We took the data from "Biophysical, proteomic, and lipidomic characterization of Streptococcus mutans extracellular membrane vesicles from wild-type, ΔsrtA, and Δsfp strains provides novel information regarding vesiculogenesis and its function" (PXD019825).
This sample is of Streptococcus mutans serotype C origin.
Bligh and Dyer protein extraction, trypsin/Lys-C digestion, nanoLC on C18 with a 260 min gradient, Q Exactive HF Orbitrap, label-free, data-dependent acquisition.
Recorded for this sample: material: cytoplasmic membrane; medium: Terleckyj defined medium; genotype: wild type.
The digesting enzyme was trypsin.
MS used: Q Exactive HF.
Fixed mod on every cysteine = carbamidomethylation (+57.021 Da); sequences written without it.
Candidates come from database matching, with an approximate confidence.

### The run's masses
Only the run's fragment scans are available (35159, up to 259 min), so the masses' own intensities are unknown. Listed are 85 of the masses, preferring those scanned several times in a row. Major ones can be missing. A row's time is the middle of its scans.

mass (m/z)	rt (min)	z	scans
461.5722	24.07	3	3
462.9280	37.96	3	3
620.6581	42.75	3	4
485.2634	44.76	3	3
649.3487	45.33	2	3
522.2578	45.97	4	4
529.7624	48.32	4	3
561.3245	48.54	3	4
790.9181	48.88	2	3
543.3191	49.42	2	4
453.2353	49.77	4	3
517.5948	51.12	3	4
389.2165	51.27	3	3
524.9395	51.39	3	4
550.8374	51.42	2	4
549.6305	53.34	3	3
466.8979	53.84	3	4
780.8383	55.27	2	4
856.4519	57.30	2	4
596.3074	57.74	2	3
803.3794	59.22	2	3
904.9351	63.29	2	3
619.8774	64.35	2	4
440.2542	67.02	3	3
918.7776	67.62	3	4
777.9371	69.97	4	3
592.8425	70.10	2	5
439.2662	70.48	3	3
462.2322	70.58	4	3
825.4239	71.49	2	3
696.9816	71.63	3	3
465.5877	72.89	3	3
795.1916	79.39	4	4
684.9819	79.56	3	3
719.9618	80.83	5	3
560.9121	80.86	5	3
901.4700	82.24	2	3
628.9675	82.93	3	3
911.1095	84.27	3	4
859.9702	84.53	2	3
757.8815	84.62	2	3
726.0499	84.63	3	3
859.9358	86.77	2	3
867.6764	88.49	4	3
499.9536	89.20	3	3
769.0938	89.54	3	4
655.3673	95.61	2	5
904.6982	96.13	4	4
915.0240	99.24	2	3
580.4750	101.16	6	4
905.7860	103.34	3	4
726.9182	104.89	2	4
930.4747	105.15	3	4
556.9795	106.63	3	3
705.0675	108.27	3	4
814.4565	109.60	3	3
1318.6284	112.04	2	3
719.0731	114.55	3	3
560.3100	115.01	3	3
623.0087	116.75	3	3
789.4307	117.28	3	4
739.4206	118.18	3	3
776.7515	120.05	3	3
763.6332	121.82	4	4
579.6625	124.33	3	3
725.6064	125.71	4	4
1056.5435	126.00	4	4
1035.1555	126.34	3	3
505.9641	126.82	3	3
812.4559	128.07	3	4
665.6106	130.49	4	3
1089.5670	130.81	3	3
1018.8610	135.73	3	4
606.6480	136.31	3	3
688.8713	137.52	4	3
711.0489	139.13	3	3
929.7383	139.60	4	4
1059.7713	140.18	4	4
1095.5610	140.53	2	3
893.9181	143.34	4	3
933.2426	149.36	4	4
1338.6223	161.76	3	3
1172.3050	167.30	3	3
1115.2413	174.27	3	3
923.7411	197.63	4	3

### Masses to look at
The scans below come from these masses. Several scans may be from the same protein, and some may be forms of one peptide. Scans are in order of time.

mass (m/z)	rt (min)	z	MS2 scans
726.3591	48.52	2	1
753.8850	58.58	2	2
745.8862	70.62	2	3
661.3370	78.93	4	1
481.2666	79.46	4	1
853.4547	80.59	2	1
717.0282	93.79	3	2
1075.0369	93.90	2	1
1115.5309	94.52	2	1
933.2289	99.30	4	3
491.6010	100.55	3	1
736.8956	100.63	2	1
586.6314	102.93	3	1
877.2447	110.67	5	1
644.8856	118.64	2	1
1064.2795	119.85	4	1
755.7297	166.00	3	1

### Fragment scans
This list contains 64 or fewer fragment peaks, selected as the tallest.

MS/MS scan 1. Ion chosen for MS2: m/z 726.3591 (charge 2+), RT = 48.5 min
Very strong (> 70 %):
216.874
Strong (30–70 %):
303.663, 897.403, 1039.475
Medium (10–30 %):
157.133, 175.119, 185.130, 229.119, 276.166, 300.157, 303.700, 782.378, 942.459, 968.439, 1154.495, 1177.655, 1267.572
Labelled peaks: 175.12 (y1 +R) | 782.38 (y8) | 897.40 (y9 +N[Deamidated]) | 968.44 (y10 +A) | 1039.48 (y11 +A) | 1154.50 (y12 +D) | 1267.57 (y13 +I) | 185.13 (b2 +IA) | 157.13 (a2) | 229.12 (ID internal)
Sequence: IAIDAAN[Deamidated]GAASYSAR
Confidence: secure
Protein: Phosphoglucosamine mutase (glmM, Q8DTC6)

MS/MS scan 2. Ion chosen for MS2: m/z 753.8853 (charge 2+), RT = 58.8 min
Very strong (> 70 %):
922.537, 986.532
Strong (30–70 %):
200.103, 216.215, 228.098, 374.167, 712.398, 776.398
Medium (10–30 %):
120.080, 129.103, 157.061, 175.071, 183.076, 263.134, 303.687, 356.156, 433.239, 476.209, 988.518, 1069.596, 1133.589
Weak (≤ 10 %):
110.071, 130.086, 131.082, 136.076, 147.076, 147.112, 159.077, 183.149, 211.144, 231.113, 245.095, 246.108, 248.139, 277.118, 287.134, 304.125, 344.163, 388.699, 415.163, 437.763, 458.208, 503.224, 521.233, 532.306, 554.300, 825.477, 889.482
Labelled peaks: 147.11 (y1 +K) | 433.24 (y4 +NTA) | 532.31 (y5 +V) | 776.40 (y7 +PM[Oxidation]) | 388.70 (y7(2+)) | 889.48 (y8 +L) | 986.53 (y9 +P) | 1133.59 (y10 +F) | 175.07 (b2 +SS) | 246.11 (b3 +A) | 374.17 (b4 +Q) | 521.23 (b5 +F) | 129.10 (y1-18) | 130.09 (y1-17) | 712.40 (y7-64) | 825.48 (y8-64) | 922.54 (y9-64) | 1069.60 (y10-64) | 157.06 (b2-18) | 228.10 (b3-18) | 356.16 (b4-18) | 503.22 (b5-18) | 147.08 (a2) | 131.08 (SA-28 internal) | 159.08 (SA internal) | 183.15 (PL-28 internal) | 200.10 (AQ internal) | 211.14 (PL internal) | 245.10 (PM[Oxidation] internal) | 287.13 (SAQ internal) | 344.16 (PM[Oxidation]V internal) | 458.21 (PM[Oxidation]VN internal) | 554.30 (PLPM[Oxidation]V internal) | 120.08 (imm. F)
Sequence: SSAQFPLPM[Oxidation]VNTAK
Confidence: secure
Protein: DUF2079 domain-containing protein (SMU_2075c, Q8DRY1)

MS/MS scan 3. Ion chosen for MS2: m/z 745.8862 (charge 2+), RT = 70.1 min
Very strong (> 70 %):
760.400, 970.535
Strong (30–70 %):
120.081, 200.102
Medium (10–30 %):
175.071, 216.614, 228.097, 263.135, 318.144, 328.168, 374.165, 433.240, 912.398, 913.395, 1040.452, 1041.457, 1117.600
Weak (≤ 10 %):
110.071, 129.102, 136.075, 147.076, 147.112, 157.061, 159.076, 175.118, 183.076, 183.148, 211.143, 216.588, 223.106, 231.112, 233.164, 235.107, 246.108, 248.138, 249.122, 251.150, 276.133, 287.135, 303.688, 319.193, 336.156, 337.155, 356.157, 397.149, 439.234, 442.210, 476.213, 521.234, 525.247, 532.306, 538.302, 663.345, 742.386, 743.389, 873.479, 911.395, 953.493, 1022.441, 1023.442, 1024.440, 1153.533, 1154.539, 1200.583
Compared with scan 2, the neutral mass is about 16.00 Da lighter. Recurring here: that scan's b2, b3, b4, b5, y1, y4 and y5. Shifted by that mass: scan 2's y7 to 760.40, y8 to 873.48, y9 to 970.54, y10 to 1117.60.
Labelled peaks: 147.11 (y1 +K) | 319.19 (y3 +TA) | 433.24 (y4 +N) | 532.31 (y5 +V) | 663.35 (y6 +M) | 760.40 (y7 +P) | 873.48 (y8 +L) | 970.54 (y9 +P) | 1117.60 (y10 +F) | 175.07 (b2 +SS) | 246.11 (b3 +A) | 374.17 (b4 +Q) | 521.23 (b5 +F) | 129.10 (y1-18) | 742.39 (y7-18) | 157.06 (b2-18) | 228.10 (b3-18) | 356.16 (b4-18) | 147.08 (a2) | 159.08 (SA internal) | 183.15 (PL-28 internal) | 200.10 (AQ internal) | 211.14 (PL internal) | 248.14 (QF-28 internal) | 276.13 (QF internal) | 287.14 (SAQ internal) | 328.17 (PMV internal) | 439.23 (PLPM internal) | 442.21 (PMVN internal) | 538.30 (PLPMV internal) | 120.08 (imm. F)
Sequence: SSAQFPLPMVNTAK
Confidence: secure
Protein: DUF2079 domain-containing protein (SMU_2075c, Q8DRY1)

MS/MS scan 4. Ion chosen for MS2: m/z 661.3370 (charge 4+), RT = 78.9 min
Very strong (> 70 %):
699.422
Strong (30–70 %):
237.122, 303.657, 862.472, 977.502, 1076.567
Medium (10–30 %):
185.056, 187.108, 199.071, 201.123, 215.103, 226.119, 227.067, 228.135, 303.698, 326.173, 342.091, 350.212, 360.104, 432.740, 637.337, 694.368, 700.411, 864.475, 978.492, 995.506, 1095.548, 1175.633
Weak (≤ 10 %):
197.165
Labelled peaks: 699.42 (y6) | 350.21 (y6(2+)) | 862.47 (y7 +Y) | 977.50 (y8 +D) | 1076.57 (y9 +V) | 1175.63 (y10 +V) | 360.10 (b3 +EDD) | 227.07 (b2-18) | 342.09 (b3-18) | 187.11 (VD-28 internal) | 215.10 (VD internal) | 228.14 (GLG internal) | 326.17 (DLP internal) | 637.34 (PRPSAQ internal)
Sequence: EDDLPRPSAQGLGMVVDYPEGLRK
Confidence: probable
Protein: Phosphoglucosamine mutase (glmM, Q8DTC6)

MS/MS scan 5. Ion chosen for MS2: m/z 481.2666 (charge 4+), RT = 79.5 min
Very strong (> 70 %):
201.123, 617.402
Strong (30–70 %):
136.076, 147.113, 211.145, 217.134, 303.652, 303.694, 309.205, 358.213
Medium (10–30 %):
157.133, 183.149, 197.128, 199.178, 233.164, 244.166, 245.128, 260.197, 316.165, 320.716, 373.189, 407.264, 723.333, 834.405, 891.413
Labelled peaks: 147.11 (y1 +K) | 260.20 (y2 +L) | 407.26 (y3 +F) | 617.40 (y5 +PL) | 309.21 (y5(2+)) | 834.41 (b7) | 316.17 (PFA internal) | 358.21 (PLF internal) | 373.19 (PFAG internal)
Sequence: ERDFTGKPFAGVPLFLK
Confidence: probable
Protein: Amidase (IGS65_002230, A0AAX1K3M6)

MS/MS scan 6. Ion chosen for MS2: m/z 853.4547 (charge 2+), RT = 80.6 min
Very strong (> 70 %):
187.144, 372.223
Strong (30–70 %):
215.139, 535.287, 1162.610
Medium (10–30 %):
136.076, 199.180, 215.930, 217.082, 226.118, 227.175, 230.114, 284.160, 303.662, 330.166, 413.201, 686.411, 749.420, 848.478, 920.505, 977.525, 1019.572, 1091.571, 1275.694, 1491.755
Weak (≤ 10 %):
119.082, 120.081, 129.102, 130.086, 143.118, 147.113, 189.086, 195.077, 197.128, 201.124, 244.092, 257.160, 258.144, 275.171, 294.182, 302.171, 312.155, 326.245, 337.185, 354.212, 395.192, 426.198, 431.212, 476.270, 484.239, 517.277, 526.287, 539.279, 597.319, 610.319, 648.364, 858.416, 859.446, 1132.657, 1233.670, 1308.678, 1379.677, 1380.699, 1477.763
Labelled peaks: 147.11 (y1 +K) | 275.17 (y2 +Q) | 372.22 (y3 +P) | 535.29 (y4 +Y) | 648.36 (y5 +I) | 749.42 (y6 +T) | 848.48 (y7 +V) | 977.53 (y8 +E) | 1091.57 (y9 +N) | 1162.61 (y10 +A) | 1275.69 (y11 +L) | 1491.76 (y13 +SE) | 215.14 (b2 +TL) | 302.17 (b3 +S) | 431.21 (b4 +E) | 858.42 (b8) | 129.10 (y1-18) | 130.09 (y1-17) | 257.16 (y2-18) | 258.14 (y2-17) | 354.21 (y3-18) | 517.28 (y4-18) | 197.13 (b2-18) | 284.16 (b3-18) | 413.20 (b4-18) | 526.29 (b5-18) | 597.32 (b6-18) | 187.14 (a2) | 189.09 (SE-28 internal) | 201.12 (LS internal) | 217.08 (SE internal) | 226.12 (PQ internal) | 244.09 (NE internal) | 312.16 (LSE-18 internal) | 330.17 (LSE internal) | 136.08 (imm. Y)
Sequence: TLSELANEVTIYPQK
Confidence: secure
Protein: Phosphoglucosamine mutase (glmM, Q8DTC6)

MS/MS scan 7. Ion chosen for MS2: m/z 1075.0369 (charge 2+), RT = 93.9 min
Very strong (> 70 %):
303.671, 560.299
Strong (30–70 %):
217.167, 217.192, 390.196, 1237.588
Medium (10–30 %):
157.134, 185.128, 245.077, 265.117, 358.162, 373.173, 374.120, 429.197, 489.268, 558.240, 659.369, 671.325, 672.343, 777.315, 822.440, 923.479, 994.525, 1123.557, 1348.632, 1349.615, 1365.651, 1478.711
Labelled peaks: 390.20 (y3 +NEK) | 489.27 (y4 +V) | 560.30 (y5 +A) | 659.37 (y6 +V) | 822.44 (y7 +Y) | 923.48 (y8 +T) | 994.53 (y9 +A) | 1123.56 (y10 +E) | 1237.59 (y11 +N) | 1365.65 (y12 +Q) | 185.13 (b2 +AL) | 429.20 (b4 +ED) | 558.24 (b5 +E) | 671.33 (b6 +L) | 373.17 (y3-17) | 1348.63 (y12-17) | 157.13 (a2) | 245.08 (ED internal) | 265.12 (TY internal) | 358.16 (LED internal) | 374.12 (EDE internal)
Sequence: ALEDELLQNEATYVAVNEK
Confidence: secure
Protein: DUF2079 domain-containing protein (SMU_2075c, Q8DRY1)

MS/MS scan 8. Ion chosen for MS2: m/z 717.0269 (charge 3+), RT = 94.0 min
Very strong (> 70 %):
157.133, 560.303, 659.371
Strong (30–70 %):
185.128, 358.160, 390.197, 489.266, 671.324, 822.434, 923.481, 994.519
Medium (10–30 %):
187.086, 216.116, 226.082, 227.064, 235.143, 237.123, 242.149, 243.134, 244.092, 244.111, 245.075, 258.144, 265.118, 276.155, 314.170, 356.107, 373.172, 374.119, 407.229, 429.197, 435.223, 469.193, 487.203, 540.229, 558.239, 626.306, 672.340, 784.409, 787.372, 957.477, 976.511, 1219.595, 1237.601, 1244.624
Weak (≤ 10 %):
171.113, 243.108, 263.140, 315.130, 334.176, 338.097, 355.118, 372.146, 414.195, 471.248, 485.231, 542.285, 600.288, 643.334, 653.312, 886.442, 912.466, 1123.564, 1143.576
The same neutral mass as scan 7, in a different charge state and at about the same time. Recurring here: that scan's y4, y5, y6, y7, y8, y9, y10 and y11.
Labelled peaks: 276.16 (y2 +EK) | 390.20 (y3 +N) | 489.27 (y4 +V) | 560.30 (y5 +A) | 659.37 (y6 +V) | 822.43 (y7 +Y) | 923.48 (y8 +T) | 994.52 (y9 +A) | 1123.56 (y10 +E) | 1237.60 (y11 +N) | 185.13 (b2 +AL) | 314.17 (b3 +E) | 429.20 (b4 +D) | 558.24 (b5 +E) | 671.32 (b6 +L) | 784.41 (b7 +L) | 912.47 (b8 +Q) | 258.14 (y2-18) | 373.17 (y3-17) | 187.09 (y3-17(2+)) | 976.51 (y9-18) | 1219.60 (y11-18) | 540.23 (b5-18) | 653.31 (b6-18) | 157.13 (a2) | 171.11 (VA internal) | 226.08 (NE-18 internal) | 227.06 (ED-18 internal) | 235.14 (YV-28 internal) | 237.12 (TY-28 internal) | 242.15 (LQ internal) | 243.11 (QN internal) | 243.13 (LE internal) | 244.09 (NE internal) | 245.08 (ED internal) | 263.14 (YV internal) | 265.12 (TY internal) | 315.13 (NEA internal) | 334.18 (YVA internal) | 356.11 (EDE-18 internal) | 358.16 (LED internal) | 374.12 (EDE internal) | 414.20 (AVNE internal) | 435.22 (ATYV internal) | 485.23 (LQNE internal) | 487.20 (LEDE internal)
Sequence: ALEDELLQNEATYVAVNEK
Confidence: secure
Protein: DUF2079 domain-containing protein (SMU_2075c, Q8DRY1)

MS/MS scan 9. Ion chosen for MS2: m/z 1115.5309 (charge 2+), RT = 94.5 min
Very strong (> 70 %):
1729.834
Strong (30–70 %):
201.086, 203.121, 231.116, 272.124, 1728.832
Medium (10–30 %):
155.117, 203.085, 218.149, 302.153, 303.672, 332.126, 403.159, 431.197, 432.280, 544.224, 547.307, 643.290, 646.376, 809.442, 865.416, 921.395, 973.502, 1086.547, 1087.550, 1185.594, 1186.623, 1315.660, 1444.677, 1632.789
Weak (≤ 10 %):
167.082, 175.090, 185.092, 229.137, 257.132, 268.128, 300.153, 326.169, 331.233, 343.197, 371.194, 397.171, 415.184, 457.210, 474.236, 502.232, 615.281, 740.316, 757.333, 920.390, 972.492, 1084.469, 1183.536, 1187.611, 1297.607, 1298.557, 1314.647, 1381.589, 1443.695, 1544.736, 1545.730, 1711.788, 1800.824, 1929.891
Labelled peaks: 218.15 (y2 +AK) | 331.23 (y3 +I) | 432.28 (y4 +T) | 547.31 (y5 +D) | 646.38 (y6 +V) | 809.44 (y7 +Y) | 972.49 (y8 +Y) | 1086.55 (y9 +N) | 1314.65 (y11 +EV) | 1443.70 (y12 +E) | 1544.74 (y13 +T) | 1728.83 (y15 +PS) | 231.12 (b2 +VM) | 302.15 (b3 +A) | 431.20 (b4 +E) | 502.23 (b5 +A) | 1711.79 (y15-17) | 203.12 (a2) | 474.24 (a5) | 272.12 (AEA internal) | 332.13 (MAE internal) | 415.18 (PSTE internal) | 544.22 (PSTEE internal) | 643.29 (PSTEEV internal) | 973.50 (y8 isotope)
Sequence: VMAEAPSTEEVNYYVDTIAK
Confidence: secure
Protein: Phosphoglucosamine mutase (glmM, Q8DTC6)

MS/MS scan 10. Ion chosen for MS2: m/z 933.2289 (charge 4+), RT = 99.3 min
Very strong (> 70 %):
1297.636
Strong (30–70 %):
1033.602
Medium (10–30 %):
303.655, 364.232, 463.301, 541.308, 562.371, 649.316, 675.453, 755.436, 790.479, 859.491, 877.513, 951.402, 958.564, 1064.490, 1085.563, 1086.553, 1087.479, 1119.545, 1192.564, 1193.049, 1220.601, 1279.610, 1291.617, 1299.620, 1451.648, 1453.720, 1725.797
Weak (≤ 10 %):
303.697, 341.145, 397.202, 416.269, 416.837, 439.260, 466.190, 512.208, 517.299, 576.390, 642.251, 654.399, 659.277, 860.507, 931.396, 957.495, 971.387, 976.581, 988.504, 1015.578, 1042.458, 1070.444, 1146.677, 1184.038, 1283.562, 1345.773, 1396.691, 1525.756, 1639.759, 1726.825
Labelled peaks: none
Sequence: no peptide assigned

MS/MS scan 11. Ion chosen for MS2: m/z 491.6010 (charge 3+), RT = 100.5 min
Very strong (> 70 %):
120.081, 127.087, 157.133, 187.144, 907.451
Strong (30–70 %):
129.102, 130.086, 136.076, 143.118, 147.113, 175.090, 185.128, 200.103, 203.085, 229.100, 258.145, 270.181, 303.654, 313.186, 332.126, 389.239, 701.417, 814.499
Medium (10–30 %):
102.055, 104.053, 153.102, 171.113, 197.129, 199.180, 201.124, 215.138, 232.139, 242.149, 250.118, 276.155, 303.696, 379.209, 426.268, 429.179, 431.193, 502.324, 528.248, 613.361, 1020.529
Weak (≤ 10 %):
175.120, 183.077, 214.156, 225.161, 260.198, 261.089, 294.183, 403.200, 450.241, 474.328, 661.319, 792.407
Labelled peaks: 147.11 (y1 +K) | 276.16 (y2 +E) | 389.24 (y3 +I) | 502.32 (y4 +I) | 701.42 (y6 +AQ) | 814.50 (y7 +I) | 203.09 (b2 +AM) | 332.13 (b3 +E) | 431.19 (b4 +V) | 528.25 (b5 +P) | 129.10 (y1-18) | 130.09 (y1-17) | 258.15 (y2-18) | 175.09 (a2) | 403.20 (a4) | 313.19 (IAQ internal) | 426.27 (IAQI internal) | 102.06 (imm. E) | 104.05 (imm. M)
Sequence: AMEVPMIAQIIEK
Confidence: secure
Protein: Phosphoglucosamine mutase (glmM, Q8DTC6)

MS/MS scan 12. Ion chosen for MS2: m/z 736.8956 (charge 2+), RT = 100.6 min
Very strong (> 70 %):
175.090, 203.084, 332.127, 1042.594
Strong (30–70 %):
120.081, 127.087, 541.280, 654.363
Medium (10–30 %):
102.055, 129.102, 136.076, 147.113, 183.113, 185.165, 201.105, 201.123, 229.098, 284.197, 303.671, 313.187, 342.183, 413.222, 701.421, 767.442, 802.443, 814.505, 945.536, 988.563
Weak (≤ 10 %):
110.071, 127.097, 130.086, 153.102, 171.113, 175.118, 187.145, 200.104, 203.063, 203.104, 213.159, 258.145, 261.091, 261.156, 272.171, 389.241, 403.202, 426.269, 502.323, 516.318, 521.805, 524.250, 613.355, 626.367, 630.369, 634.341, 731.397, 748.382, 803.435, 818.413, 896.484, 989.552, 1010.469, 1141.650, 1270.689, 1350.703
The same neutral mass as scan 11, at another charge and at about the same time. The peaks in common include scan 11's b2, b3, y1, y3, y4, y6 and y7.
Labelled peaks: 147.11 (y1 +K) | 389.24 (y3 +IE) | 502.32 (y4 +I) | 701.42 (y6 +AQ) | 814.51 (y7 +I) | 945.54 (y8 +M) | 1042.59 (y9 +P) | 521.81 (y9(2+)) | 1141.65 (y10 +V) | 1270.69 (y11 +E) | 203.08 (b2 +AM) | 332.13 (b3 +E) | 129.10 (y1-18) | 130.09 (y1-17) | 258.15 (y2-18) | 613.36 (y5-17) | 175.09 (a2) | 200.10 (AQ internal) | 201.11 (PM-28 internal) | 229.10 (PM internal) | 261.09 (ME internal) | 313.19 (IAQ internal) | 342.18 (PMI internal) | 413.22 (PMIA internal) | 426.27 (IAQI internal) | 541.28 (PMIAQ internal) | 654.36 (PMIAQI internal) | 102.06 (imm. E)
Sequence: AMEVPMIAQIIEK
Confidence: secure
Protein: Phosphoglucosamine mutase (glmM, Q8DTC6)

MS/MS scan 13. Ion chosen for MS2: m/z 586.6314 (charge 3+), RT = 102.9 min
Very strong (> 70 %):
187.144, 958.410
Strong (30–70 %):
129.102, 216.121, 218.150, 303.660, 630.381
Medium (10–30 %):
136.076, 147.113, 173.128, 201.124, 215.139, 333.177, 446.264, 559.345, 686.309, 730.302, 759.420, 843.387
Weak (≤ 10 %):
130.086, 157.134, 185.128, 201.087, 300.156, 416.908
Labelled peaks: 147.11 (y1 +K) | 218.15 (y2 +A) | 333.18 (y3 +D) | 446.26 (y4 +L) | 559.35 (y5 +L) | 630.38 (y6 +A) | 759.42 (y7 +E) | 185.13 (b2 +LA) | 300.16 (b3 +D) | 686.31 (b6 +EQE) | 129.10 (y1-18) | 130.09 (y1-17) | 201.12 (y2-17) | 157.13 (a2)
Sequence: LADEQEAEIEALLDAK
Confidence: secure
Protein: Phosphoglucosamine mutase (glmM, Q8DTC6)

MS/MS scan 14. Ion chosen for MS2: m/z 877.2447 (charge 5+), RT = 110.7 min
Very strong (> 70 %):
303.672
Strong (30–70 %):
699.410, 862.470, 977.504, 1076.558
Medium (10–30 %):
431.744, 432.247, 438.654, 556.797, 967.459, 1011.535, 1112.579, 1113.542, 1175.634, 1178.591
Labelled peaks: 699.41 (y6) | 862.47 (y7 +Y) | 431.74 (y7(2+)) | 977.50 (y8 +D) | 1076.56 (y9 +V) | 1175.63 (y10 +V) | 432.25 (y7(2+) isotope)
Sequence: LADEQEAEIEALLDAKEDDLPRPSAQGLGMVVDYPEGLRK selected as M+1
Confidence: uncertain
Protein: Phosphoglucosamine mutase (glmM, Q8DTC6), if the peptide is right

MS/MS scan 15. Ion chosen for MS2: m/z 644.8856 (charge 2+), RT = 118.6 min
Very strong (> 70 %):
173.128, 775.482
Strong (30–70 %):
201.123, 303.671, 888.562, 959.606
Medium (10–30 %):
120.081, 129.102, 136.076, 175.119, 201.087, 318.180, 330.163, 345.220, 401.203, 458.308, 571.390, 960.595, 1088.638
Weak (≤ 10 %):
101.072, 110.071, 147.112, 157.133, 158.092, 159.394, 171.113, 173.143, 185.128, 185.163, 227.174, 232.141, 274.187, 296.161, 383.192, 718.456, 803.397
Labelled peaks: 175.12 (y1 +R) | 232.14 (y2 +G) | 345.22 (y3 +L) | 458.31 (y4 +I) | 571.39 (y5 +I) | 718.46 (y6 +F) | 775.48 (y7 +G) | 888.56 (y8 +L) | 959.61 (y9 +A) | 1088.64 (y10 +E) | 201.12 (b2 +SL) | 330.16 (b3 +E) | 401.20 (b4 +A) | 158.09 (y1-17) | 383.19 (b4-18) | 173.13 (a2) | 157.13 (AL-28 internal) | 171.11 (LG internal) | 185.13 (AL internal) | 201.09 (EA internal) | 227.17 (II internal) | 318.18 (LGF internal) | 120.08 (imm. F)
Sequence: SLEALGFIILGR
Confidence: secure
Protein: Amidase (IGS65_002230, A0AAX1K3M6)

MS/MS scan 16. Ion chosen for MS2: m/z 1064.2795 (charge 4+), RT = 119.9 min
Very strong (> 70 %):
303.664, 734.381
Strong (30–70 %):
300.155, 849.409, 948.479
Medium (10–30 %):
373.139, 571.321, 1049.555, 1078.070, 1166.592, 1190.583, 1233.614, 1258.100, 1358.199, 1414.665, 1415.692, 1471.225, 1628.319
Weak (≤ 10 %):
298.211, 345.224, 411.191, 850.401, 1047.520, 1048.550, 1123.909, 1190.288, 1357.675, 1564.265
Labelled peaks: 345.22 (y3 +GLR) | 571.32 (y5 +PE) | 734.38 (y6 +Y) | 849.41 (y7 +D) | 948.48 (y8 +V) | 1078.07 (y20(2+)) | 300.16 (b3 +LAD) | 411.19 (b4-18) | 1415.69 (b26-18(2+)) | 298.21 (ALL internal)
Sequence: LADEQEAEIEALLDAKEDDLPRPSAQGLGMVVDYPEGLR selected as M+1
Confidence: uncertain
Protein: Phosphoglucosamine mutase (glmM, Q8DTC6), if the peptide is right

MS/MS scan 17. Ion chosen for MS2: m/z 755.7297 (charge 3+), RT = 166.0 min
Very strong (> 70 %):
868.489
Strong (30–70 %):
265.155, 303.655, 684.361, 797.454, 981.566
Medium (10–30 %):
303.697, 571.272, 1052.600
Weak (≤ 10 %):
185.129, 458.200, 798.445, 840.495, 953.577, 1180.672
Labelled peaks: 265.16 (y2 +FV) | 458.20 (b4) | 684.36 (b6 +LL) | 797.45 (b7 +L) | 868.49 (b8 +A) | 981.57 (b9 +L) | 1052.60 (b10 +A) | 1180.67 (b11 +Q) | 840.50 (a8) | 953.58 (a9) | 185.13 (LA internal)
Sequence: GREDLLLALAQSFEEQSLFV
Confidence: probable
Protein: Amidase (IGS65_002230, A0AAX1K3M6)

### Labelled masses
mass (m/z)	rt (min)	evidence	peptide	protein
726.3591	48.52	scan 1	IAIDAAN[Deamidated]GAASYSAR	glmM
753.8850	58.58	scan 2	SSAQFPLPM[Oxidation]VNTAK	DUF2079 domain-containing protein (Q8DRY1)
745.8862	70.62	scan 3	SSAQFPLPMVNTAK	DUF2079 domain-containing protein (Q8DRY1)
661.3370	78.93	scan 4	EDDLPRPSAQGLGMVVDYPEGLRK	glmM
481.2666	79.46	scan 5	ERDFTGKPFAGVPLFLK	Amidase (A0AAX1K3M6)
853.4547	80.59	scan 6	TLSELANEVTIYPQK	glmM
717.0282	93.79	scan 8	ALEDELLQNEATYVAVNEK	DUF2079 domain-containing protein (Q8DRY1)
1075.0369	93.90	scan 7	ALEDELLQNEATYVAVNEK	DUF2079 domain-containing protein (Q8DRY1)
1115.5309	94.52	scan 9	VMAEAPSTEEVNYYVDTIAK	glmM
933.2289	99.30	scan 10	unlabelled	-
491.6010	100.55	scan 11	AMEVPMIAQIIEK	glmM
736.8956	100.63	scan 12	AMEVPMIAQIIEK	glmM
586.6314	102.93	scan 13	LADEQEAEIEALLDAK	glmM
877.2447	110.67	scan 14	LADEQEAEIEALLDAKEDDLPRPSAQGLGMVVDYPEGLRK selected as M+1 (uncertain)	glmM, if the peptide is right
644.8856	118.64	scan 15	SLEALGFIILGR	Amidase (A0AAX1K3M6)
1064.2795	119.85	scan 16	LADEQEAEIEALLDAKEDDLPRPSAQGLGMVVDYPEGLR selected as M+1 (uncertain)	glmM, if the peptide is right
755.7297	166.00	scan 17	GREDLLLALAQSFEEQSLFV	Amidase (A0AAX1K3M6)

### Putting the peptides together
- Scans 1, 4, 6, 9, 11, 12 and 13: 6 peptides of Phosphoglucosamine mutase (glmM, Q8DTC6). These scans cover residues 120-159, 176-190, 358-372, 386-398 and 422-441 of its 449 residues. Scans 14 and 16 may belong here too.
- Scans 2, 3, 7 and 8: 2 peptides of DUF2079 domain-containing protein (SMU_2075c, Q8DRY1). These scans cover residues 453-466 and 472-490 of its 523 residues.
- Scans 5, 15 and 17: 3 peptides of Amidase (IGS65_002230, A0AAX1K3M6). These scans cover residues 55-71, 103-114 and 461-480 of its 480 residues.